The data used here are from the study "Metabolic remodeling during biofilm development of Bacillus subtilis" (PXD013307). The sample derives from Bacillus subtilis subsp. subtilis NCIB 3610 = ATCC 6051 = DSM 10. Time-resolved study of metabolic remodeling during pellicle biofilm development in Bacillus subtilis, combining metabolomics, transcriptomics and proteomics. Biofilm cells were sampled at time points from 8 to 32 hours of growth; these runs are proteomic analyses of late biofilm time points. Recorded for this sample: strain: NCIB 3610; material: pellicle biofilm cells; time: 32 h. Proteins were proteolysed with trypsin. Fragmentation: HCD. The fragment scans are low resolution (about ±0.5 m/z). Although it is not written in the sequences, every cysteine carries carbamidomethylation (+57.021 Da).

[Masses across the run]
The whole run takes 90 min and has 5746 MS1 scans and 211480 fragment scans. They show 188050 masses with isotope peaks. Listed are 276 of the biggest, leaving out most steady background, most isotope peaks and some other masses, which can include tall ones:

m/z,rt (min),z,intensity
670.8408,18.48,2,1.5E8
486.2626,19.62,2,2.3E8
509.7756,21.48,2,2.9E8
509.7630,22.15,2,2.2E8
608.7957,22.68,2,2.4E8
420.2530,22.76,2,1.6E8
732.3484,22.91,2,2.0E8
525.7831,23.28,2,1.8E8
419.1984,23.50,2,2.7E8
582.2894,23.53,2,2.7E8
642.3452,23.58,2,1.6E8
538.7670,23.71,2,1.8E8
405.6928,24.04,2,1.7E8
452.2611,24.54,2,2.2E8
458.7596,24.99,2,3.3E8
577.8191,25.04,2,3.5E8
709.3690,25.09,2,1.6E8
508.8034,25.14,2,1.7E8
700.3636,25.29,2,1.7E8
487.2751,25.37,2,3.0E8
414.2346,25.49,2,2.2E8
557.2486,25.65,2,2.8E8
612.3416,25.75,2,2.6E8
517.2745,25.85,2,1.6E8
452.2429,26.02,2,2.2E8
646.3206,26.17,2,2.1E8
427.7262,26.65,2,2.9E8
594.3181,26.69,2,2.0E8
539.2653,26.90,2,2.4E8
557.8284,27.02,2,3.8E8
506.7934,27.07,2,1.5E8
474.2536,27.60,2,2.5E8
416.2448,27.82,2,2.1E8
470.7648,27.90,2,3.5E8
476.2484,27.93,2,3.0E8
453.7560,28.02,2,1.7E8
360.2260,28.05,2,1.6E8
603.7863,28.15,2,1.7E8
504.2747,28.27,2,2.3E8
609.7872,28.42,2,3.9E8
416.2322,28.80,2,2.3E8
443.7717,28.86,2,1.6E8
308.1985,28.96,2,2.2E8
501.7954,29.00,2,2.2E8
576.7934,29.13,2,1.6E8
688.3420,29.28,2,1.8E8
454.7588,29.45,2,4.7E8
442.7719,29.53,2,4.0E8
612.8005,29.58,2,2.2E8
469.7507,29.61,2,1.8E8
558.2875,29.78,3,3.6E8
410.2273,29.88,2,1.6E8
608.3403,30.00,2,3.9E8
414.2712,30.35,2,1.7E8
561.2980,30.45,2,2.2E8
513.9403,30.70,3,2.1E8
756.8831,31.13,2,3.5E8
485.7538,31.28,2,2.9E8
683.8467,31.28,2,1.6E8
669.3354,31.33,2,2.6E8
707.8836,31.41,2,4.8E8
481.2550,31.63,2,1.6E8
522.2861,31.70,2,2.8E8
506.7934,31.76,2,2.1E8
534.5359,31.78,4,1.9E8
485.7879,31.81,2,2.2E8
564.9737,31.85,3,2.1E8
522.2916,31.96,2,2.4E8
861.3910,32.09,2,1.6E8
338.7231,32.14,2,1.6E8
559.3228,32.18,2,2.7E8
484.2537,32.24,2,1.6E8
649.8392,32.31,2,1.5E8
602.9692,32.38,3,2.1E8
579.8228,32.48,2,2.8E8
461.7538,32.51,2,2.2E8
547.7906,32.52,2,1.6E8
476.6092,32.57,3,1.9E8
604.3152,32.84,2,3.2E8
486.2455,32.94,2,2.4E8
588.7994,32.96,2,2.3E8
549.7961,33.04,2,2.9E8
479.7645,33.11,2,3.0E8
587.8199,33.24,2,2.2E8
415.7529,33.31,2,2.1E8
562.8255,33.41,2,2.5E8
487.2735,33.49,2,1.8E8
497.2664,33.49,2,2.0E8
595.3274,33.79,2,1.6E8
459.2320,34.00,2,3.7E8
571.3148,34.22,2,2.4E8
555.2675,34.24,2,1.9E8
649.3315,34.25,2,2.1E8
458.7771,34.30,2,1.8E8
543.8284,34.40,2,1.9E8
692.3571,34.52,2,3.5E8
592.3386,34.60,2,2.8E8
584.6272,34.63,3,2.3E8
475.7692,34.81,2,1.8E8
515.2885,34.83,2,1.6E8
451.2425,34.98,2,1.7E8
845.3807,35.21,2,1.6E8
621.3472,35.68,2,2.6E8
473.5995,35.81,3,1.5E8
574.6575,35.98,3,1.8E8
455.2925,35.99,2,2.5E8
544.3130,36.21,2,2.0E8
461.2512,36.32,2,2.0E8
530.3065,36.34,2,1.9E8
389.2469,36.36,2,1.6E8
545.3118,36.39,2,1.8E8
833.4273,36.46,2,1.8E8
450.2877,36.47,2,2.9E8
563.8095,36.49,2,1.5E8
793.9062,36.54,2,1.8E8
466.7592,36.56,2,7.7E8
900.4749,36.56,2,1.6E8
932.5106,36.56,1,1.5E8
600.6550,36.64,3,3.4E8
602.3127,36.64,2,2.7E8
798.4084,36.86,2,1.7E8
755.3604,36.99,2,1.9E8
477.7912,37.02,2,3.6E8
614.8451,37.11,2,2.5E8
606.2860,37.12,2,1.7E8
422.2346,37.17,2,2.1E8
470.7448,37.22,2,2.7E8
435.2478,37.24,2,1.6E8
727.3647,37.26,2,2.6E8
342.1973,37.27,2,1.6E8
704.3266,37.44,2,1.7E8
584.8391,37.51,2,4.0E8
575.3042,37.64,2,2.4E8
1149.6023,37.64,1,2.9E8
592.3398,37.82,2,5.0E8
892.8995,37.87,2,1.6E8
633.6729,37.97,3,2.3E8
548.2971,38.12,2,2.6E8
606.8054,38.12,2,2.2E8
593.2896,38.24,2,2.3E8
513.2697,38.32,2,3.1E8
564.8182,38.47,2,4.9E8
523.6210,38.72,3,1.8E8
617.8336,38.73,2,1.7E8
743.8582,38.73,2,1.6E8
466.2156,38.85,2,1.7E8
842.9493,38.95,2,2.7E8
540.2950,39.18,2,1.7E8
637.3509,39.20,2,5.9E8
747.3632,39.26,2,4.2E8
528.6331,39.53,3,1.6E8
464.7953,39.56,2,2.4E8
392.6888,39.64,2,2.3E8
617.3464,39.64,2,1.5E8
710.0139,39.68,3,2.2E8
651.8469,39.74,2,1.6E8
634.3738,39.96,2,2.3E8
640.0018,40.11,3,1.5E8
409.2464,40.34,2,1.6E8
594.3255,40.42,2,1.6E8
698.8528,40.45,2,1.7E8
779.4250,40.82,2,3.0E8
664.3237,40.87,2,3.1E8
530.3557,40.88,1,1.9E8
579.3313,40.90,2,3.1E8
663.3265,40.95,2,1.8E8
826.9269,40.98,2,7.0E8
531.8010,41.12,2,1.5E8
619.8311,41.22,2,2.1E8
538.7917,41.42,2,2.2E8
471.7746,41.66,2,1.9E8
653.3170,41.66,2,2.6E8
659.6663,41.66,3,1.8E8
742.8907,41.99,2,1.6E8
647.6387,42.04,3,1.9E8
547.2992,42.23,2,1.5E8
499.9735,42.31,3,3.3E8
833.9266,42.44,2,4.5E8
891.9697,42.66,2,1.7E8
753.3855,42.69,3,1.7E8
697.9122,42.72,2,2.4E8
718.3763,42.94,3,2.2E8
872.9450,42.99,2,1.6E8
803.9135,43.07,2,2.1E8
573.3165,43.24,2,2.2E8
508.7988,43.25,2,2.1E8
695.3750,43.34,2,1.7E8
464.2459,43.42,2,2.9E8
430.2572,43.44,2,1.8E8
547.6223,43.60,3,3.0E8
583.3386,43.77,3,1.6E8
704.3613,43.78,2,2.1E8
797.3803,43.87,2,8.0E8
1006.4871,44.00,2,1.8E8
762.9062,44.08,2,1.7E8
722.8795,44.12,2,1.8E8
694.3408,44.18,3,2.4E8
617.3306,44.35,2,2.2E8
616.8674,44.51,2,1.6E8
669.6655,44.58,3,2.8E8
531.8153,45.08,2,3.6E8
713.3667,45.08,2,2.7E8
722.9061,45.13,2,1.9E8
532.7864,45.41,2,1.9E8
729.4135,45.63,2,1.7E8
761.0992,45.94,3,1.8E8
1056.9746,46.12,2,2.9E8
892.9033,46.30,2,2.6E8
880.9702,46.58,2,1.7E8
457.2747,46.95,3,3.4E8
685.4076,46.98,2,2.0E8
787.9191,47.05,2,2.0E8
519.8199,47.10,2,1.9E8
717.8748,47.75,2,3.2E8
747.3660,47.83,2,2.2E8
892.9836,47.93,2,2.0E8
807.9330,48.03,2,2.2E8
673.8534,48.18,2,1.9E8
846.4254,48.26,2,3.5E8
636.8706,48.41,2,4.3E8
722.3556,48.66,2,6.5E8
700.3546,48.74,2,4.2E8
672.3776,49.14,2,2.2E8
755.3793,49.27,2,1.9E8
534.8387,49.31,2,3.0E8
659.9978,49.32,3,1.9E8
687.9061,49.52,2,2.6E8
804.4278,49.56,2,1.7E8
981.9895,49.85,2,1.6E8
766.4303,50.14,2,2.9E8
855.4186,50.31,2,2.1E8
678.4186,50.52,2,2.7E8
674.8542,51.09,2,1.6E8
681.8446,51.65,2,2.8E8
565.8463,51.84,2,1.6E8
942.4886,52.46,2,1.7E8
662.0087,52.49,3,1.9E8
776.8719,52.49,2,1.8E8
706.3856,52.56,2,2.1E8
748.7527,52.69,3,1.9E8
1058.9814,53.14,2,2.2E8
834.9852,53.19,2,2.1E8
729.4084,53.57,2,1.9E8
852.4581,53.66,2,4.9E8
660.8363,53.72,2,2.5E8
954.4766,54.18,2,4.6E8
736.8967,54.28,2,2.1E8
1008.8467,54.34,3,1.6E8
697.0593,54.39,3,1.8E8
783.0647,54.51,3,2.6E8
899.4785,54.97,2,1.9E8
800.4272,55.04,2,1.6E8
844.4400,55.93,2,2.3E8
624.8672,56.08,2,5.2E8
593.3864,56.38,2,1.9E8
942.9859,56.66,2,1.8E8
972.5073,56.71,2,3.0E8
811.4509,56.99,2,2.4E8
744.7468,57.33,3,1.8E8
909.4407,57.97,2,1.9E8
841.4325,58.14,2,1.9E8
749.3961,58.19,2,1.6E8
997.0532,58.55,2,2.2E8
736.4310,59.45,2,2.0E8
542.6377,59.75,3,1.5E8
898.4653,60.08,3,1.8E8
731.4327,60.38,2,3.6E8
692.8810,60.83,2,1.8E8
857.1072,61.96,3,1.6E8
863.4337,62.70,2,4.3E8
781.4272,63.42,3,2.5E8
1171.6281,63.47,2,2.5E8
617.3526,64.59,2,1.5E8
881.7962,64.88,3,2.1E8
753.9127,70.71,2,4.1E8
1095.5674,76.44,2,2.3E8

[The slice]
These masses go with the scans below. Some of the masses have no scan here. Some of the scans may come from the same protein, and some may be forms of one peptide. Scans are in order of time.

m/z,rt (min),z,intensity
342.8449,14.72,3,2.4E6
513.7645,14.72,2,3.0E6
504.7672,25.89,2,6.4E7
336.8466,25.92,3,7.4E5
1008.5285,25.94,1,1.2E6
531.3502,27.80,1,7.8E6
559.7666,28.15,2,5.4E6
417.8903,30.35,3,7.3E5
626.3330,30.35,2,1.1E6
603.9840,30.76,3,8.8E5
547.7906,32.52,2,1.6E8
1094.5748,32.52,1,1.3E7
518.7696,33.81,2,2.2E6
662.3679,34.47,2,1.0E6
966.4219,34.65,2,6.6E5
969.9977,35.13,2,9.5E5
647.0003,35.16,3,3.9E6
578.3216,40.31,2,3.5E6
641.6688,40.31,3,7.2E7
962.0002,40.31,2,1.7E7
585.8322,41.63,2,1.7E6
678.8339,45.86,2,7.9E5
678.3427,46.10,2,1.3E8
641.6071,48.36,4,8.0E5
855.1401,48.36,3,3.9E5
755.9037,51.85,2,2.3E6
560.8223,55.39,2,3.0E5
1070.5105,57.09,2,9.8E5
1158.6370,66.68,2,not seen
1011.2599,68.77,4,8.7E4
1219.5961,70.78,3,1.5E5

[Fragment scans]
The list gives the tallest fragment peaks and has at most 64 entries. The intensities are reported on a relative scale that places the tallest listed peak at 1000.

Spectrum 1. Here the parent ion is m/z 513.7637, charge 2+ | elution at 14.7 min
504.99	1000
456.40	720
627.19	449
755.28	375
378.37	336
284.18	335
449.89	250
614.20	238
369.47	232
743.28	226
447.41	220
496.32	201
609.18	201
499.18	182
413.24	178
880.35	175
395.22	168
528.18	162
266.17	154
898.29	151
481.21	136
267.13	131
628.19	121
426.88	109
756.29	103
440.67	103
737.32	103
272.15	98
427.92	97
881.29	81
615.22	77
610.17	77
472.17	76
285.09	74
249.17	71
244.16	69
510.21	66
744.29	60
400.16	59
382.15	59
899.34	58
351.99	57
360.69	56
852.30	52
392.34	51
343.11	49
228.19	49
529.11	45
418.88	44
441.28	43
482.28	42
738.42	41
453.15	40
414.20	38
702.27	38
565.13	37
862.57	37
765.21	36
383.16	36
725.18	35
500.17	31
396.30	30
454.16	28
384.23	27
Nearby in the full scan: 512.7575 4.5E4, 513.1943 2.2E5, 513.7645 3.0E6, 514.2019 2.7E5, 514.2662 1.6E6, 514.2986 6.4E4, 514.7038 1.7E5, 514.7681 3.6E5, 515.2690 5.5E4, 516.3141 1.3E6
Assignments: y2 284.18, y3 413.24, y4 528.18, y5 627.19, y6 755.28, y6^2 378.37, y8^2 456.40, b3 272.15, b4 400.16, b5 499.18, b6 614.20, b7 743.28, b8 880.35, b8^2 440.67, y2-H2O 266.17, y3-H2O 395.22, y4-H2O 510.21, y6-H2O 737.32, b4-H2O 382.15, b5-H2O 481.21, b7-H2O 725.18, a3 244.16, precursor-H2O^2 504.99, y3-H2O M+1 396.30, y3 M+1 414.20, b5 M+1 500.17, y4 M+1 529.11, b6 M+1 615.22, y5 M+1 628.19, y6-H2O M+1 738.42, b7 M+1 744.29, y6 M+1 756.29, b8 M+1 881.29
Best candidate: DGVKVDEHK
Confidence: very high
Source protein: Iron-sulfur cluster assembly protein SufD (sufD, O32165)

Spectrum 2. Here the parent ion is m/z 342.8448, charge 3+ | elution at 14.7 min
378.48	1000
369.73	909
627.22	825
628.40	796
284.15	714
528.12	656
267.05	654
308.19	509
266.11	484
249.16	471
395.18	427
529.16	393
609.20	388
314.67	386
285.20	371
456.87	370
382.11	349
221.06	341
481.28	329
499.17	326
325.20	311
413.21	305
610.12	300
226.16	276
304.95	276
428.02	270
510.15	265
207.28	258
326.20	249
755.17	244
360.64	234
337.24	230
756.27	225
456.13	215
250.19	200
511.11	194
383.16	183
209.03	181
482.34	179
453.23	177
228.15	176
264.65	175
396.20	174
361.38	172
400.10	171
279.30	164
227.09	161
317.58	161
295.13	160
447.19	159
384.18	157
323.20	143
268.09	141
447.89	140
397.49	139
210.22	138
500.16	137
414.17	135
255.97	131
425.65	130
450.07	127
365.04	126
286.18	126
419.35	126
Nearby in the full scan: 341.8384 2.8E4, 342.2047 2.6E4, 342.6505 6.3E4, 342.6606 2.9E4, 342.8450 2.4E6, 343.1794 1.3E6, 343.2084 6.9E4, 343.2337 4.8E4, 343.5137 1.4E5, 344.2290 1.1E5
Same neutral mass as scan 1, at another charge and at about the same time. Recurring here: that scan's b4, b5, y2, y3, y4, y5, y6^2 and y8^2.
Assignments: y2 284.15, y3 413.21, y4 528.12, y4^2 264.65, y5 627.22, y6^2 378.48, y8^2 456.13, b4 400.10, b5 499.17, y2-H2O 266.11, b5 M+1 500.16
Best candidate: DGVKVDEHK
Confidence: very high
Source protein: Iron-sulfur cluster assembly protein SufD (sufD, O32165)

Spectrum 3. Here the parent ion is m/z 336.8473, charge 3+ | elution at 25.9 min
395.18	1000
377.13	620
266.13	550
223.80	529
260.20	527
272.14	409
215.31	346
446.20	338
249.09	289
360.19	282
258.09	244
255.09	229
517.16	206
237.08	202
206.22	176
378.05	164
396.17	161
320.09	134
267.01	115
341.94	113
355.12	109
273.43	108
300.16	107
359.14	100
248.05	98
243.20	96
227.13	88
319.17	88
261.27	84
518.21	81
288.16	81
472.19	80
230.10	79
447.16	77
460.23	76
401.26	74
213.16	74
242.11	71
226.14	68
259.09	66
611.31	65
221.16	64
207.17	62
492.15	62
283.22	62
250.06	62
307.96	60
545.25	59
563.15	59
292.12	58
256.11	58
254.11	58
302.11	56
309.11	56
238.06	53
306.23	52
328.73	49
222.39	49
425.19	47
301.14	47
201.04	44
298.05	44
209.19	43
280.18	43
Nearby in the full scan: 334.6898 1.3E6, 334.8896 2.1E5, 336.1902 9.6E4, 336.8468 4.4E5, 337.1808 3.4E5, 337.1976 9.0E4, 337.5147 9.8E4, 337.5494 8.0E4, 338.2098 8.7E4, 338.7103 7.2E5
Assignments: y2 260.20, y3 446.20, y3^2 223.80, b2 266.13, b3 395.18, b4 492.15, y2-NH3 243.20, b2-NH3 249.09, b3-H2O 377.13, b5-H2O 545.25, b3-H2O M+1 378.05, b3 M+1 396.17, y3 M+1 447.16
Best candidate: HQEPAWLK
Confidence: very high
Source protein: Iron-sulfur cluster assembly protein SufD (sufD, O32165)

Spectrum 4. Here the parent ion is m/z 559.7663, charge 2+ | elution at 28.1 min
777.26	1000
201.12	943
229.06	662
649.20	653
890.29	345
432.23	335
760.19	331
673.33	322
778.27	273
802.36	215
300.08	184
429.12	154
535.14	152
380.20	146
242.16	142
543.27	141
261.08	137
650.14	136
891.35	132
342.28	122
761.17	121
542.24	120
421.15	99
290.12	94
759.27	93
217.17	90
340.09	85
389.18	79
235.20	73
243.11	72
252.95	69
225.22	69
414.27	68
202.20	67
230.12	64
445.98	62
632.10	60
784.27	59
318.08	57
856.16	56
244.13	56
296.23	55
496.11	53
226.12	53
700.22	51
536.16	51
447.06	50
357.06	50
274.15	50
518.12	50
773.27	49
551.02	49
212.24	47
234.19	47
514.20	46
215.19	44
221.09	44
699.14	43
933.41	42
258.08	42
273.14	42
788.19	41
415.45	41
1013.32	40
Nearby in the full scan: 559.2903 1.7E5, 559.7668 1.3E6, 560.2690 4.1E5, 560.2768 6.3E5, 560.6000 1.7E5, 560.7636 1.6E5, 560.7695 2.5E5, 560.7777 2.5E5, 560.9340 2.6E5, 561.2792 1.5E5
Assignments: y2 290.12, y3 421.15, y4 535.14, y5 649.20, y6 777.26, y6^2 389.18, y7 890.29, b2 229.06, b3 342.28, y2-NH3 273.14, y4-NH3 518.12, y5-NH3 632.10, y6-H2O 759.27, y6-H2O^2 380.20, a2 201.12, y4 M+1 536.16, y5 M+1 650.14, y6 M+1 778.27, y7 M+1 891.35
Best candidate: DLIQNNMDR
Confidence: very high
Source protein: Putative tRNA (cytidine(34)-2'-O)-methyltransferase (cspR, O31590)

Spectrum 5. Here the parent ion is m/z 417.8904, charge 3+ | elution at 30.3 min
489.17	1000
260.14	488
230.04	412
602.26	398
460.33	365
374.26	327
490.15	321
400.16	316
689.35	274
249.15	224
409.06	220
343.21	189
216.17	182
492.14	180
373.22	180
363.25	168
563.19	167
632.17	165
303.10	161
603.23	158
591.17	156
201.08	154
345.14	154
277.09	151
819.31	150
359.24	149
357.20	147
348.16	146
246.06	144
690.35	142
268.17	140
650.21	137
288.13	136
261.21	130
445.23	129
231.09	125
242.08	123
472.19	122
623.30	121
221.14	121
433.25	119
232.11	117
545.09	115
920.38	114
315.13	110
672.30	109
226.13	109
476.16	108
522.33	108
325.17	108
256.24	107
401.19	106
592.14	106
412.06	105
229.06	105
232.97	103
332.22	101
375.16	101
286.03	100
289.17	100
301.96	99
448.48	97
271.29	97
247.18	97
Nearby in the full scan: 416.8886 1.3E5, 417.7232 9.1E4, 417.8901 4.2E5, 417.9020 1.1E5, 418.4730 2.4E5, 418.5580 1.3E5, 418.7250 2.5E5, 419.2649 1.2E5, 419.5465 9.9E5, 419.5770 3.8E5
Assignments: y2 260.14, y3 374.26, y4 489.17, y5 602.26, y6 689.35, y8^2 445.23, b2 216.17, b3 363.25, b4 492.14, b5 563.19, b6 650.21, y3-NH3 357.20, y4-NH3 472.19, y6^2 or b3-H2O 345.14, y3 M+1 375.16, y4 M+1 490.15, y5 M+1 603.23, y6 M+1 690.35
Best candidate: SKFEASIDNLK
Confidence: very high
Source protein: Uncharacterized protein YslB (yslB, P42955)

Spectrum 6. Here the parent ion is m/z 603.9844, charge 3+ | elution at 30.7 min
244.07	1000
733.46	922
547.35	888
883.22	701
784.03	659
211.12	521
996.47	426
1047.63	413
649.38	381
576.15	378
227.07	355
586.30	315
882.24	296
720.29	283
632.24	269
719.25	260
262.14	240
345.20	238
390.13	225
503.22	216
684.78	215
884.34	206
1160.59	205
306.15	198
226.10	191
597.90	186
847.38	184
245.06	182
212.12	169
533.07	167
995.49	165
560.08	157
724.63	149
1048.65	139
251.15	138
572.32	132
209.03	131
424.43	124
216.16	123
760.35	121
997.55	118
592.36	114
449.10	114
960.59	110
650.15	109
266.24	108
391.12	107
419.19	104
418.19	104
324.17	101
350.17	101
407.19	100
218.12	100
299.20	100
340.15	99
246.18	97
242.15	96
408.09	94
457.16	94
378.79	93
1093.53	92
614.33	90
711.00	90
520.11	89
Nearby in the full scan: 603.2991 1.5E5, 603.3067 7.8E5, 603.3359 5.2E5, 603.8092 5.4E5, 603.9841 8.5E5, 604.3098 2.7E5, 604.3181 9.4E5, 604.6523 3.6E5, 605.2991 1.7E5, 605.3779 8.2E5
Assignments: y2 262.14, y3 390.13, y4 503.22, y6 760.35, y7 847.38, y7^2 424.43, y8 960.59, y9 1047.63, y9^3 350.17, y10 1160.59, y11^2 649.38, y12^2 684.78, y12^3 457.16, y13^2 733.46, y14^2 784.03, b2 244.07, b3 345.20, b13^2 711.00, y5-H2O 614.33, b2-H2O 226.10, b2-NH3 227.07, a2 216.16, y5 or b6-H2O 632.24, y9 M+1 1048.65
Best candidate: DQTPAHLSLSQELKDK
Confidence: very high
Source protein: Iron-sulfur cluster assembly protein SufD (sufD, O32165)

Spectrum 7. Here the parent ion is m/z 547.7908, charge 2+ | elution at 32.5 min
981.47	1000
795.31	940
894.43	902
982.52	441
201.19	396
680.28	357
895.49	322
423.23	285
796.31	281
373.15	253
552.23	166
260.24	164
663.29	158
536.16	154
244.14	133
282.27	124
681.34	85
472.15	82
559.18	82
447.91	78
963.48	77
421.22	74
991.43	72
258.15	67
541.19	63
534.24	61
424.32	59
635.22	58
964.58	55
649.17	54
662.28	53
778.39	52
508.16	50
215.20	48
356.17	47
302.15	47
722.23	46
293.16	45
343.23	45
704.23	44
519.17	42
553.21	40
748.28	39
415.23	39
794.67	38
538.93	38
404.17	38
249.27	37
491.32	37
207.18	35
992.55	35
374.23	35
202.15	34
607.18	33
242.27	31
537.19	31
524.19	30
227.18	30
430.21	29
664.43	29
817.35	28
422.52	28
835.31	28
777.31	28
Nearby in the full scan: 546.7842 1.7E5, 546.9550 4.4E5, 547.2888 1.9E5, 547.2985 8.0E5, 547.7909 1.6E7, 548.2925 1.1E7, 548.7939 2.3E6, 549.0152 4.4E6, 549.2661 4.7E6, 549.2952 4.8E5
Assignments: y2 260.24, y3 423.23, y4 552.23, y5 680.28, y6 795.31, y7 894.43, y8 981.47, b2 201.19, b4 415.23, b7 835.31, y4-H2O 534.24, y5-H2O 662.28, y5-NH3 663.29, y6-H2O 777.31, y6-NH3 778.39, y8-H2O 963.48, b3-H2O 282.27, b7-H2O 817.35, y3 M+1 424.32, y4 M+1 553.21, y5-NH3 M+1 664.43, y5 M+1 681.34, y6 M+1 796.31, y7 M+1 895.49, y8 M+1 982.52
Best candidate: LSVDQEYLK
Confidence: very high
Source protein: Iron-sulfur cluster assembly protein SufD (sufD, O32165)

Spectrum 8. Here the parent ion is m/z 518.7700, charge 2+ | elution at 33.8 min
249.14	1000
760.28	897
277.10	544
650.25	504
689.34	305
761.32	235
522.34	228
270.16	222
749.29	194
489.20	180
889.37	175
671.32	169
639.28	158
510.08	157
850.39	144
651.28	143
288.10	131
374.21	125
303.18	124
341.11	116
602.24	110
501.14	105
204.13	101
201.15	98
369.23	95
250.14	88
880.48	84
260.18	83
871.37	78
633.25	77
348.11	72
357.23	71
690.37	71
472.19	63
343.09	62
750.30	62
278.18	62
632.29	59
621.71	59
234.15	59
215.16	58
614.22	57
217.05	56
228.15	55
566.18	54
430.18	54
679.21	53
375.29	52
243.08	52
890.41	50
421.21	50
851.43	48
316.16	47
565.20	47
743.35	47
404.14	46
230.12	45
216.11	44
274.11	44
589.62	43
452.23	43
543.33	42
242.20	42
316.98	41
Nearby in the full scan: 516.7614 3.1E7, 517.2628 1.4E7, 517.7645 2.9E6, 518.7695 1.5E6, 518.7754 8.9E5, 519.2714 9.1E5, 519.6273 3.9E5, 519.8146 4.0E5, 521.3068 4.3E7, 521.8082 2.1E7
Compared with scan 5, the neutral mass is about 215.12 Da lighter. The peaks in common include that scan's y2, y3, y4, y5 and y6. Moved by the same mass: that scan's b4 to 277.10 (b2 here), b5 to 348.11 (b3 here).
Assignments: y2 260.18, y3 374.21, y4 489.20, y5 602.24, y6 689.34, y7 760.28, y8 889.37, b2 277.10, b3 348.11, b8 890.41, y2-H2O 242.20, y2-NH3 243.08, y3-NH3 357.23, y4-NH3 472.19, y6-H2O 671.32, y7-NH3 743.35, y8-H2O 871.37, a2 249.14, a7 749.29, y6 M+1 690.37, y7 M+1 761.32
Best candidate: FEASIDNLK
Confidence: very high
Source protein: Uncharacterized protein YslB (yslB, P42955)

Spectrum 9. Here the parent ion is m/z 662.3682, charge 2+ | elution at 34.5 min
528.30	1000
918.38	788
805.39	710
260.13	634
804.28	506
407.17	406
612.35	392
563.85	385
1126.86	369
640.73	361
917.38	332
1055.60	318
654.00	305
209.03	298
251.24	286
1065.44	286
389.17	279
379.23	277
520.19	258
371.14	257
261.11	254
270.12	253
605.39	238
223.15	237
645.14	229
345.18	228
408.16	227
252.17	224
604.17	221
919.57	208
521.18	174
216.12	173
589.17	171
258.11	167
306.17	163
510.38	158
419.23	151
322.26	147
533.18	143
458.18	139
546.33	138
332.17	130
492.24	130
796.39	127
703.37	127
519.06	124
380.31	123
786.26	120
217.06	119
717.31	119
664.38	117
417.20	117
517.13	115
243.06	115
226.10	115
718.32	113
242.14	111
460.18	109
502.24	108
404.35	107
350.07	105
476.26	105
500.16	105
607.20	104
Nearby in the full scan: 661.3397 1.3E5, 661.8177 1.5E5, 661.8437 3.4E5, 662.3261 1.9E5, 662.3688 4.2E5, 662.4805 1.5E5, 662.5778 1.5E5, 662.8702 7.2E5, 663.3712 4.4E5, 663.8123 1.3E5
Assignments: y2 260.13, y4 517.13, y5 604.17, y6 717.31, y7 804.28, y8 917.38, b3 270.12, b4 407.17, b5 520.19, b6 607.20, y2-NH3 243.06, y3-H2O 371.14, b5-H2O 502.24, b9-NH3 918.38, a4 379.23, a5 492.24, y2-H2O or a3 242.14, y3 or b4-H2O 389.17, b6-H2O or b11^2 589.17, b9-NH3 M+1 919.57
Best candidate: TPAHLSLSQELK
Confidence: very high
Source protein: Iron-sulfur cluster assembly protein SufD (sufD, O32165)

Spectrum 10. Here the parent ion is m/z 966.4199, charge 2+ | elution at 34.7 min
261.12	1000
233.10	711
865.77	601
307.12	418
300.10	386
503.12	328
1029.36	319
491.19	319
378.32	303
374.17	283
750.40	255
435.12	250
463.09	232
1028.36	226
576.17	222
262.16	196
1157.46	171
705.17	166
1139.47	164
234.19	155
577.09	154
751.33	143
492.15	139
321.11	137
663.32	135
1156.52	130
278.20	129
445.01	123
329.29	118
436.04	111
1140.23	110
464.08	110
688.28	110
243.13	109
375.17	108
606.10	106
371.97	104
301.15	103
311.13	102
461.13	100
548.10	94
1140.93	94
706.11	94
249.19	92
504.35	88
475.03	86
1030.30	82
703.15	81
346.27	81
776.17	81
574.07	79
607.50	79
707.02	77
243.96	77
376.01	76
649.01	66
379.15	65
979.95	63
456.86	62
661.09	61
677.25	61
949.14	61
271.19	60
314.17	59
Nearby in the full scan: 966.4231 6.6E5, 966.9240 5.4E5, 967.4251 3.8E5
Assignments: y2 307.12, y3 378.32, y4 491.19, y5 606.10, y6 663.32, y7 750.40, y9 1028.36, y10 1156.52, b3 300.10, b4 463.09, b5 576.17, b6 705.17, b7 776.17, y10-NH3 1139.47, b4-H2O 445.01, a4 435.12, a5 548.10, a6 677.25, y15^2 or y8 865.77, y3 M+1 379.15, y4 M+1 492.15, b6 M+1 706.11, y7 M+1 751.33
Best candidate: SDPYIEAQYDSGDLACK
Confidence: very high
Source protein: Glycogen synthase (glgA, P39125)

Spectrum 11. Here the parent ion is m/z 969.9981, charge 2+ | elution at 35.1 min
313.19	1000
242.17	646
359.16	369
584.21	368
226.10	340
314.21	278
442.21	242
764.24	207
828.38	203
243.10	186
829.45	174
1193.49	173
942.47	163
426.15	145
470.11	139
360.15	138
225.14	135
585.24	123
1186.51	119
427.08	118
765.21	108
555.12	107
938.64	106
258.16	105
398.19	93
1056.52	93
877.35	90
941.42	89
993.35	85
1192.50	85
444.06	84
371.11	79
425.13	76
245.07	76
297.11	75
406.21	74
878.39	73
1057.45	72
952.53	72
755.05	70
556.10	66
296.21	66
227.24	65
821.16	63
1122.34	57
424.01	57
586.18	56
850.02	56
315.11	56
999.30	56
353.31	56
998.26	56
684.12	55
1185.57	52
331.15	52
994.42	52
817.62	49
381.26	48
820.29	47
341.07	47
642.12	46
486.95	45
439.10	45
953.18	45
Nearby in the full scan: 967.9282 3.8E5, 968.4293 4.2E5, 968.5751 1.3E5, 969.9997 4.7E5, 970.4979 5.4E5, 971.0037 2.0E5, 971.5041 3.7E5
Assignments: y3 359.16, y5 584.21, y7 828.38, y8 941.42, y9 1056.52, y10 1185.57, b2 242.17, b3 313.19, b4 426.15, b5 555.12, b9 998.26, y2-NH3 245.07, y3-H2O 341.07, y4-NH3 470.11, b2-NH3 225.14, b3-NH3 296.21, a4 398.19, y5 M+1 585.24, y9 M+1 1057.45
Best candidate: LQALEQAEDLPM[Oxidation]PKPDK
Confidence: very high
Source protein: Iron-sulfur cluster assembly protein SufD (sufD, O32165)

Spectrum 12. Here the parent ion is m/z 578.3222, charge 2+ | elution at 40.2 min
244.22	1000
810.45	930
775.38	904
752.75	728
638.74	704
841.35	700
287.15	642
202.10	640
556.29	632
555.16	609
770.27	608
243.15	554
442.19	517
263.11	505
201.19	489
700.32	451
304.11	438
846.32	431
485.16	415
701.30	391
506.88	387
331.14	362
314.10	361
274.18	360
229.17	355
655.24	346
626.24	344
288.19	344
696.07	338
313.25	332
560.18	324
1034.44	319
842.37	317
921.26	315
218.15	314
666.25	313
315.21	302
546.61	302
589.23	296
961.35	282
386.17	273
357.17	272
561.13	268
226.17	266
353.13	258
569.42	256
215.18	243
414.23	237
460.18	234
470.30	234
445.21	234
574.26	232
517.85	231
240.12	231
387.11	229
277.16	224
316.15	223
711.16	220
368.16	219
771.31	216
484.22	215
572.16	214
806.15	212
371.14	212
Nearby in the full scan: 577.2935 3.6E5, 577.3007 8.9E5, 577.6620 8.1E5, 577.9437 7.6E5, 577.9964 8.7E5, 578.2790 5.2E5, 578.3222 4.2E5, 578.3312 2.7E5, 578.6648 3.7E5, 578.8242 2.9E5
Assignments: y2 244.22, y3 357.17, y5 485.16, y6 556.29, y7 655.24, y8 770.27, y9 841.35, b3 202.10, b5 386.17, y2-H2O 226.17, b5-H2O 368.16, precursor-H2O^2 569.42, y8 M+1 771.31, y9 M+1 842.37
Best candidate: SGGLADVAGALPK
Confidence: very high
Source protein: Glycogen synthase (glgA, P39125)

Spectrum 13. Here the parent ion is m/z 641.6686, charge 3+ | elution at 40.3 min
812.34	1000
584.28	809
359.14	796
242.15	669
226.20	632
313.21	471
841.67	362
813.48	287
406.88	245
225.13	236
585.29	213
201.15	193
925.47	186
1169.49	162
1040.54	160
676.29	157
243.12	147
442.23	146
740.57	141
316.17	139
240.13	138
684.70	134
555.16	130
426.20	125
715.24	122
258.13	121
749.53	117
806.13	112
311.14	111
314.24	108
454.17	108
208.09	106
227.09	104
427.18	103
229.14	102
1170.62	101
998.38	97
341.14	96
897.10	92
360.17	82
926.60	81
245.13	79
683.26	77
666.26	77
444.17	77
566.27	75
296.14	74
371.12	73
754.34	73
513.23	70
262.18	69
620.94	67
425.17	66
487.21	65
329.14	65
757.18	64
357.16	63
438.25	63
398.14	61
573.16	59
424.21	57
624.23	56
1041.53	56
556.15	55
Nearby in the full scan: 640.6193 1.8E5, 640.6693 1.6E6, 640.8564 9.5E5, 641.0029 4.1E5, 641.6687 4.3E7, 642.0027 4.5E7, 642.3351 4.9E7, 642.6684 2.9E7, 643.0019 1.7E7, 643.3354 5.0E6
Relative to scan 11, the neutral mass is about 16.00 Da lighter. Shared peaks include scan 11's b2, b3, b4, b5, b9, y3 and y5. Moved by the same mass: that scan's y7 to 812.34, y8 to 925.47, y9 to 1040.54, y10 to 1169.49.
Assignments: y2 262.18, y3 359.14, y4 487.21, y5 584.28, y6 715.24, y7 812.34, y7^2 406.88, y8 925.47, y9 1040.54, y10 1169.49, y11^2 620.94, y12^2 684.70, y13^2 749.53, y14^2 806.13, y15^2 841.67, b2 242.15, b3 313.21, b4 426.20, b5 555.16, b6 683.26, b7 754.34, b8^2 442.23, b9 998.38, y2-NH3 245.13, y3-H2O 341.14, y5-H2O 566.27, y8-H2O^2 454.17, b2-NH3 225.13, b3-NH3 296.14, b6-NH3 666.26, y3 M+1 360.17, y7 M+1 813.48, y8 M+1 926.60, y9 M+1 1041.53, y10 M+1 1170.62
Best candidate: LQALEQAEDLPMPKPDK
Confidence: very high
Source protein: Iron-sulfur cluster assembly protein SufD (sufD, O32165)

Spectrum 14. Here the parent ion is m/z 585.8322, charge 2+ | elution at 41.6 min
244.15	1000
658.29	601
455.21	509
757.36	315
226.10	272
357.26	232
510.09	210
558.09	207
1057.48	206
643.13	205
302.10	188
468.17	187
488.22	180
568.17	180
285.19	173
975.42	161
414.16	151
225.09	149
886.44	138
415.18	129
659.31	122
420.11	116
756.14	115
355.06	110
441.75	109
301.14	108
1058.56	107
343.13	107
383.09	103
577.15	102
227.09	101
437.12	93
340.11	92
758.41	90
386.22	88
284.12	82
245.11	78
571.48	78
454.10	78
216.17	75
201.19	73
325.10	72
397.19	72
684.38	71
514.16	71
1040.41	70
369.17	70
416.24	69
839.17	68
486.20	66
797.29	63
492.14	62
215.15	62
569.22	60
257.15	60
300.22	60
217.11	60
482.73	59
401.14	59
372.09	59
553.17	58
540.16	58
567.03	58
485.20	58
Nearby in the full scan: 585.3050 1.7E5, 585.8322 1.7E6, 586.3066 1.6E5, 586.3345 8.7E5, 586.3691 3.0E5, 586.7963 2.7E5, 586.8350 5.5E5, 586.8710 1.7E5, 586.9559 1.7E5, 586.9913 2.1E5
Assignments: y2 244.15, y3 357.26, y4 488.22, y6 658.29, y7 757.36, y8 886.44, y10 1057.48, b3 285.19, b4 414.16, y2-H2O 226.10, y3-NH3 340.11, y10-NH3 1040.41, b4-NH3 397.19, b8-NH3 797.29, a3 257.15, a4 386.22, a5 485.20, y6 M+1 659.31, y7 M+1 758.41, y10 M+1 1058.56
Best candidate: LGNEVAVMLPK
Confidence: very high
Source protein: Glycogen synthase (glgA, P39125)

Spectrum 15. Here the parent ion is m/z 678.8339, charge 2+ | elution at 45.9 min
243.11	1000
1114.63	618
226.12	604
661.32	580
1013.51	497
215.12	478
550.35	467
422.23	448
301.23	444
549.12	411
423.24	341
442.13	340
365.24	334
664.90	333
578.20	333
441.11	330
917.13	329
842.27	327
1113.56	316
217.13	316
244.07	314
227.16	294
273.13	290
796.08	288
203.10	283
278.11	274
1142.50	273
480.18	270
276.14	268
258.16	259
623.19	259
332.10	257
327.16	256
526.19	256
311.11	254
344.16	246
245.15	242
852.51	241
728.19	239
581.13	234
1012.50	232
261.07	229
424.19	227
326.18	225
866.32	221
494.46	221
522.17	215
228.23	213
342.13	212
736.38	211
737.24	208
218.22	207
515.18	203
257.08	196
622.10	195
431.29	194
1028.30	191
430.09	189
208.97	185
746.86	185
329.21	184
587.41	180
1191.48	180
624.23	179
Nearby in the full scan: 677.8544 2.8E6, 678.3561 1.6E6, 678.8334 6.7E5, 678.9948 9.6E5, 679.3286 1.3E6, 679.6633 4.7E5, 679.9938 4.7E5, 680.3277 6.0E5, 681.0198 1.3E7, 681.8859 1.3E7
Assignments: y3 365.24, y4 480.18, y5 581.13, y6 728.19, y7 842.27, y8 1028.30, y9 1142.50, b2 215.12, b3 329.21, b4 515.18, b3-H2O 311.11, a3 301.23
Best candidate: ITNWNFTN[Deamidated]FAK
Confidence: very high
Source protein: Iron-sulfur cluster assembly protein SufD (sufD, O32165)

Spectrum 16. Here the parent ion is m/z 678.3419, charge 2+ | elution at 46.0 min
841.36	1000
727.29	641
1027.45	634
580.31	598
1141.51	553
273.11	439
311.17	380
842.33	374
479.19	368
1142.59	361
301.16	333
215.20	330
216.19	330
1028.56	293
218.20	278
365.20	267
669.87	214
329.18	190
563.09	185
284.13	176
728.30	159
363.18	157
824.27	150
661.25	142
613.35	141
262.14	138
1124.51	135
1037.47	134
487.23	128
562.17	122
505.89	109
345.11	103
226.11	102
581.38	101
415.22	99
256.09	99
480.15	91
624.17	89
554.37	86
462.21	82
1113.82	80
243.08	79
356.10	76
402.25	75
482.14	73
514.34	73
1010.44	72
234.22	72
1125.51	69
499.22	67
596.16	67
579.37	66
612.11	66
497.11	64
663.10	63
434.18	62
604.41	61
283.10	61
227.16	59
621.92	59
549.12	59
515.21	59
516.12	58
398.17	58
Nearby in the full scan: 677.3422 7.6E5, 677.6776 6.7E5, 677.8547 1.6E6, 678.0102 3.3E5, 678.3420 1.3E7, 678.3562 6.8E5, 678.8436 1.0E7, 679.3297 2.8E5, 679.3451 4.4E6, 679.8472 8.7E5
Compared with scan 15, this peptide measures about 0.98 Da lighter. The peaks in common include that scan's b2, b3, b4 and y3.
Assignments: y2 218.20, y3 365.20, y4 479.19, y5 580.31, y6 727.29, y7 841.36, y8 1027.45, y8^2 514.34, y9 1141.51, y10^2 621.92, b2 215.20, b3 329.18, b4 515.21, y4-NH3 462.21, y8-NH3 1010.44, y9-NH3 1124.51, b3-H2O 311.17, b4-H2O 497.11, a3 301.16, a4 487.23, y4 M+1 480.15, y5 M+1 581.38, y6 M+1 728.30, y7 M+1 842.33, y8 M+1 1028.56, y9-NH3 M+1 1125.51, y9 M+1 1142.59
Best candidate: ITNWNFTNFAK
Confidence: very high
Source protein: Iron-sulfur cluster assembly protein SufD (sufD, O32165)

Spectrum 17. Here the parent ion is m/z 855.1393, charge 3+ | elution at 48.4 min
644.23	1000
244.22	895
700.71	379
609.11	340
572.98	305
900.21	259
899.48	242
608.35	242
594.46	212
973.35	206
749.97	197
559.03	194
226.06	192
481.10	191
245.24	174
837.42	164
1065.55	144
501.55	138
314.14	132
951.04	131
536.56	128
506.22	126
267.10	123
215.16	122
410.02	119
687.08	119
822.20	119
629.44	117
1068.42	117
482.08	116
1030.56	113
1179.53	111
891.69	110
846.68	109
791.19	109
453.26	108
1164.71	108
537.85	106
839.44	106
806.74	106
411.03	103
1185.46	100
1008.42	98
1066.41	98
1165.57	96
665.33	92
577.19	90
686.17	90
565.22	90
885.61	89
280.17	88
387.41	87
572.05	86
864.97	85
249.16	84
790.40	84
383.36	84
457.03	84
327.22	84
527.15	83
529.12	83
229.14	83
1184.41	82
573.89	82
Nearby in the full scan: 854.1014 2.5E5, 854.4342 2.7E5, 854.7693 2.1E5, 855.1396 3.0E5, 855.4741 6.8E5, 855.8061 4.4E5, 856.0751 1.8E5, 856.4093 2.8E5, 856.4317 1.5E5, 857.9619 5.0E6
Assignments: y2 244.22, y4 506.22, y7 837.42, y10 1065.55, y11 1164.71, b2 215.16, b4 481.10, b5 609.11, b10^2 572.98, b11^2 608.35, b12^2 644.23, b13^2 700.71, b14^2 749.97, b18^2 899.48, y2-H2O 226.06, b15^2 or b23^3 806.74, y10 M+1 1066.41, y11 M+1 1165.57
Best candidate: VDEHKLTALHAALVNGGAFLYVPK
Confidence: very high
Source protein: Iron-sulfur cluster assembly protein SufD (sufD, O32165)

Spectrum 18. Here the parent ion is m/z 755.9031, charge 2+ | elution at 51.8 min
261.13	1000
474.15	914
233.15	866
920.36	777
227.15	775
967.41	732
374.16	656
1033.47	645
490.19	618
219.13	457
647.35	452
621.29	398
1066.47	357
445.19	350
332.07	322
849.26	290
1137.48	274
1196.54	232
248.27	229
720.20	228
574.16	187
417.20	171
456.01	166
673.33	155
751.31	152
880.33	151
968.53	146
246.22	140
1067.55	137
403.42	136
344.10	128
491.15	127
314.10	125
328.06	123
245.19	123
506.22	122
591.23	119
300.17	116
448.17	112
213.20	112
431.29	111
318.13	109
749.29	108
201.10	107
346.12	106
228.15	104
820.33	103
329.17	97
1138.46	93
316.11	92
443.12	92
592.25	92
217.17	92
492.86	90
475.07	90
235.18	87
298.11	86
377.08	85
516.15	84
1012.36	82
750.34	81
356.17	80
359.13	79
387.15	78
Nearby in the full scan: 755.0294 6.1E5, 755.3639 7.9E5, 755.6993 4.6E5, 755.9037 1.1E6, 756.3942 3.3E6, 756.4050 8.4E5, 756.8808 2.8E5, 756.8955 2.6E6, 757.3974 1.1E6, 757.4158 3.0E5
Assignments: y2 246.22, y4 490.19, y5 591.23, y6 751.31, y7 880.33, y8 967.41, y9 1066.47, y10 1137.48, b2 227.15, b3 374.16, b4 445.19, b8 920.36, b3-H2O 356.17, a3 346.12, a4 417.20, y4 M+1 491.15, y8 M+1 968.53, y9 M+1 1067.55, y10 M+1 1138.46
Best candidate: ILFAVSECTPFVK
Confidence: very high
Source protein: Glycogen synthase (glgA, P39125)

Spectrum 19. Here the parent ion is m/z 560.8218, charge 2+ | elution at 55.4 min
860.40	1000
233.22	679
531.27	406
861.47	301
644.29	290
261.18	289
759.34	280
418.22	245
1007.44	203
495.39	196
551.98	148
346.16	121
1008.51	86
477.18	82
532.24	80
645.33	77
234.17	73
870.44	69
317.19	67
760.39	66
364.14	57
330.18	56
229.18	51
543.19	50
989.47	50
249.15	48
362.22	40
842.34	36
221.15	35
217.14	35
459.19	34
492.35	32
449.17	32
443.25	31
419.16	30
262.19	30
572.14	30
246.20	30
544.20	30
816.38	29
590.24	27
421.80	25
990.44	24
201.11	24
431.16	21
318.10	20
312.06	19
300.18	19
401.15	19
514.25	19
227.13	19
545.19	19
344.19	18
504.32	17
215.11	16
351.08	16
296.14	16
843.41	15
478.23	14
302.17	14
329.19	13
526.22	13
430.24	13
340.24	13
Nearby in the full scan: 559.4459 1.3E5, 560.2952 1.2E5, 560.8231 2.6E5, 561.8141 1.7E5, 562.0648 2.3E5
Assignments: y2 246.20, y3 317.19, y4 418.22, y5 531.27, y6 644.29, y7 759.34, y8 860.40, y9 1007.44, b2 261.18, b3 362.22, b4 477.18, b5 590.24, y8-H2O 842.34, y9-H2O 989.47, y9-H2O^2 495.39, b4-H2O 459.19, a2 233.22, a4 449.17, precursor-H2O^2 551.98, y4 M+1 419.16, b4 M+1 478.23, y5 M+1 532.24, y6 M+1 645.33, y7 M+1 760.39, y8 M+1 861.47, y9 M+1 1008.51
Best candidate: IFTDILTAAR
Confidence: very high
Source protein: Iron-sulfur cluster assembly protein SufD (sufD, O32165)

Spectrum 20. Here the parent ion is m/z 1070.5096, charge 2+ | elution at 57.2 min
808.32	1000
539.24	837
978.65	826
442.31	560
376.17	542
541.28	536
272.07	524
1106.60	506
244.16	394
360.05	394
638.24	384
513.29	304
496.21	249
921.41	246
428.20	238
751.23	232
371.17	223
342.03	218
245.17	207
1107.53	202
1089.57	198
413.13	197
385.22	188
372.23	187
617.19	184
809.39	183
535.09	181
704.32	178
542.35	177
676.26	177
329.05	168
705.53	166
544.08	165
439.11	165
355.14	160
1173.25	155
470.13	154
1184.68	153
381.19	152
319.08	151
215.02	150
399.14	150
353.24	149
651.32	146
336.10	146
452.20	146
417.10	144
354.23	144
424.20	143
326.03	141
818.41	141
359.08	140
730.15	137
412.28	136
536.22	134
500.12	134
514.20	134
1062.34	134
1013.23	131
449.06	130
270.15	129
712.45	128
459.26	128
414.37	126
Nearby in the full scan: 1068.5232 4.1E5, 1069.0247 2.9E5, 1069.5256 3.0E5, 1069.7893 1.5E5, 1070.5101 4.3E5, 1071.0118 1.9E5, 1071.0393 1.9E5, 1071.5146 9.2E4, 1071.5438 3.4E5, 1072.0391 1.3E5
Assignments: y2 244.16, y3 372.23, b3 360.05, b4 459.26, b6 617.19, y3-NH3 355.14, b3-H2O 342.03
Best candidate: EDDVTGILNGIDDTFYQPK
Confidence: high
Source protein: Glycogen synthase (glgA, P39125)

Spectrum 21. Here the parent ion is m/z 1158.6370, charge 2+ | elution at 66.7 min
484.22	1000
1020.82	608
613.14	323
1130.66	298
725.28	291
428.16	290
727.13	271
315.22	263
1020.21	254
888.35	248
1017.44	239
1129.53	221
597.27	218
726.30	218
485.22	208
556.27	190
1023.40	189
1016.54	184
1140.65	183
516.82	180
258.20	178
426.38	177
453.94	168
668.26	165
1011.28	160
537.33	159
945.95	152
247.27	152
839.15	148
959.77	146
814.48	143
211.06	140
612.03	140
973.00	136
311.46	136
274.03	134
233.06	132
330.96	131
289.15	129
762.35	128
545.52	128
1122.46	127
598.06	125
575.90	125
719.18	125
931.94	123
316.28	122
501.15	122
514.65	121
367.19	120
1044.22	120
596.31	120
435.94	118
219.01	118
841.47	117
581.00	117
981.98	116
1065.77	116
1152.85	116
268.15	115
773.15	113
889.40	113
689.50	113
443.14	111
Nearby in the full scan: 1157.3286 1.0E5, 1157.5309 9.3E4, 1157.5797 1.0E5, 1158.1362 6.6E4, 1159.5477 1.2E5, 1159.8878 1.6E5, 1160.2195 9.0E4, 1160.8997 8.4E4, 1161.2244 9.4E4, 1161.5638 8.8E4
Assignments: y2 274.03, y4 484.22, y5 597.27, y6 668.26, y7 725.28, y8 888.35, y9 1016.54, y10 1129.53, y19^2 1020.21, y4 M+1 485.22
Best candidate: FEPCGLGQLIALQYGAIPIVR picked at isotope +1
Confidence: very high
Source protein: Glycogen synthase (glgA, P39125)

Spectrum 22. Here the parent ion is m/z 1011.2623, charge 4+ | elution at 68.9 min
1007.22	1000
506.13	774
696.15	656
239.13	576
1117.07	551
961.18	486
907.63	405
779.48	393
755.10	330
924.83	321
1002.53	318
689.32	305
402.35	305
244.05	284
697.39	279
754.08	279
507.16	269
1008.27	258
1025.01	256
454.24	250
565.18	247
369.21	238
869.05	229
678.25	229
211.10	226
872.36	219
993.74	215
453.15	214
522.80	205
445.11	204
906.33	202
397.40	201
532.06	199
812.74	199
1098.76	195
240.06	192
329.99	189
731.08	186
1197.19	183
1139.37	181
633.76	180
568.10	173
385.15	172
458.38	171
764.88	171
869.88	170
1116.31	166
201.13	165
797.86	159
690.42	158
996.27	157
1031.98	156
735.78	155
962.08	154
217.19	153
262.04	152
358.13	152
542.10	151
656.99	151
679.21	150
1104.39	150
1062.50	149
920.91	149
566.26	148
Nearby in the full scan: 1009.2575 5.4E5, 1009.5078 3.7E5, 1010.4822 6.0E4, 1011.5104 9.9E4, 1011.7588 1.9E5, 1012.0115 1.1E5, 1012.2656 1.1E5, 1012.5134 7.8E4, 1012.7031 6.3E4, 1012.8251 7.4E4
Assignments: y3 402.35, y4 565.18, y6 779.48, y7 907.63, y17^2 1025.01, b2 239.13, b4 453.15, b6 696.15, b7^2 397.40, b8 906.33, y3-NH3 385.15, a2 211.10, y5 or b6-H2O 678.25, b10-H2O or b19^2 1062.50
Best candidate: HTVDNEPLSSLEDLTDEVKALIDIENEDKTLYVQR
Confidence: very high
Source protein: Iron-sulfur cluster assembly protein SufD (sufD, O32165)

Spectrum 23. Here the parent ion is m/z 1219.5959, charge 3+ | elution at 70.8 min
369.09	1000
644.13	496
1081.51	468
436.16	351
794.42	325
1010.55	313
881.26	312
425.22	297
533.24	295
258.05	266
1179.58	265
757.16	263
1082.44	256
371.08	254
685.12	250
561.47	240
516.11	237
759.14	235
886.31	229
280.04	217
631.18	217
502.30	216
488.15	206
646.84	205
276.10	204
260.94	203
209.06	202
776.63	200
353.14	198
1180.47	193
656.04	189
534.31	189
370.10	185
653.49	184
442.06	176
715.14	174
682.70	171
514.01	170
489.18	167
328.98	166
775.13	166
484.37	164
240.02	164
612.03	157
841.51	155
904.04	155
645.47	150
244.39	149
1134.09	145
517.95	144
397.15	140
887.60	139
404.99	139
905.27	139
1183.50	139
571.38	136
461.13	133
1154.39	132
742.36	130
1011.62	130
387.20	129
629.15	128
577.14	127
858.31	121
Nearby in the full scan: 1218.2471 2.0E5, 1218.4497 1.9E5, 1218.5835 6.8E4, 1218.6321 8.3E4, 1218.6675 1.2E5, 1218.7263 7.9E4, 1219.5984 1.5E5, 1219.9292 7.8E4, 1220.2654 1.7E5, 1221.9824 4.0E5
Assignments: y4 502.30, y5 631.18, y6 794.42, y7 881.26, y8 1010.55, y9 1081.51, y20^2 1183.50, b3 387.20, b6 775.13, b10 1179.58, y4-H2O 484.37, b2-H2O 209.06, b3-H2O 369.09, b4-H2O 516.11, b5-H2O 644.13, b7-H2O 886.31, b3-H2O M+1 370.10, y8 M+1 1011.62, y9 M+1 1082.44, b10 M+1 1180.47
Best candidate: EPCFQLEAGFIAEQIQLMNDQIAESYEQVKK
Confidence: high
Source protein: Uncharacterized protein YslB (yslB, P42955)

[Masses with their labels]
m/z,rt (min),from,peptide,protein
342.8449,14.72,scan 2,DGVKVDEHK,sufD
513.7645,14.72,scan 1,DGVKVDEHK,sufD
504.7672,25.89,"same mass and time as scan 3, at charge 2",HQEPAWLK,sufD
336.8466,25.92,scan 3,HQEPAWLK,sufD
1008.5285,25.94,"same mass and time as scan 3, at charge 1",HQEPAWLK,sufD
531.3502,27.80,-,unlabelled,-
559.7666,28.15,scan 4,DLIQNNMDR,cspR
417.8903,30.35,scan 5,SKFEASIDNLK,yslB
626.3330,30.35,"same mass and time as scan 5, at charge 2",SKFEASIDNLK,yslB
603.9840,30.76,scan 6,DQTPAHLSLSQELKDK,sufD
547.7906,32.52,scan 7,LSVDQEYLK,sufD
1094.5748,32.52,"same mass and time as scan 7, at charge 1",LSVDQEYLK,sufD
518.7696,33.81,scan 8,FEASIDNLK,yslB
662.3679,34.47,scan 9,TPAHLSLSQELK,sufD
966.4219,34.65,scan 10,SDPYIEAQYDSGDLACK,glgA
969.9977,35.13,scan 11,LQALEQAEDLPM[Oxidation]PKPDK,sufD
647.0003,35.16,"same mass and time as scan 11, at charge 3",LQALEQAEDLPM[Oxidation]PKPDK,sufD
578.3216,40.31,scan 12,SGGLADVAGALPK,glgA
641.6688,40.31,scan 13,LQALEQAEDLPMPKPDK,sufD
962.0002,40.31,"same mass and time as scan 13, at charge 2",LQALEQAEDLPMPKPDK,sufD
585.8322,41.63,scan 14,LGNEVAVMLPK,glgA
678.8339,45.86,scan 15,ITNWNFTN[Deamidated]FAK,sufD
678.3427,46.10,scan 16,ITNWNFTNFAK,sufD
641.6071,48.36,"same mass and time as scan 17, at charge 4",VDEHKLTALHAALVNGGAFLYVPK,sufD
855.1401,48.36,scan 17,VDEHKLTALHAALVNGGAFLYVPK,sufD
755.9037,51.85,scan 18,ILFAVSECTPFVK,glgA
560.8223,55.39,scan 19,IFTDILTAAR,sufD
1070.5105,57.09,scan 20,EDDVTGILNGIDDTFYQPK,glgA
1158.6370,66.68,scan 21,FEPCGLGQLIALQYGAIPIVR picked at isotope +1,glgA
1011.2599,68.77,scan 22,HTVDNEPLSSLEDLTDEVKALIDIENEDKTLYVQR,sufD
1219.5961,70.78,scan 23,EPCFQLEAGFIAEQIQLMNDQIAESYEQVKK,yslB

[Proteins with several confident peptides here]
- Scans 1, 2, 3, 6, 7, 9, 11, 13, 15, 16, 17, 19 and 22: 10 peptides of Iron-sulfur cluster assembly protein SufD (sufD, O32165). These scans cover residues 7-15, 21-28, 32-48, 51-112, 115-124 and 137-164 of its 437 residues.
- Scans 5, 8 and 23: 3 peptides of Uncharacterized protein YslB (yslB, P42955). These scans cover residues 3-13 and 101-131 of its 148 residues.
- Scans 10, 12, 14, 18, 20 and 21: 6 peptides of Glycogen synthase (glgA, P39125). These scans cover residues 3-28, 33-43, 239-274 and 378-398 of its 484 residues.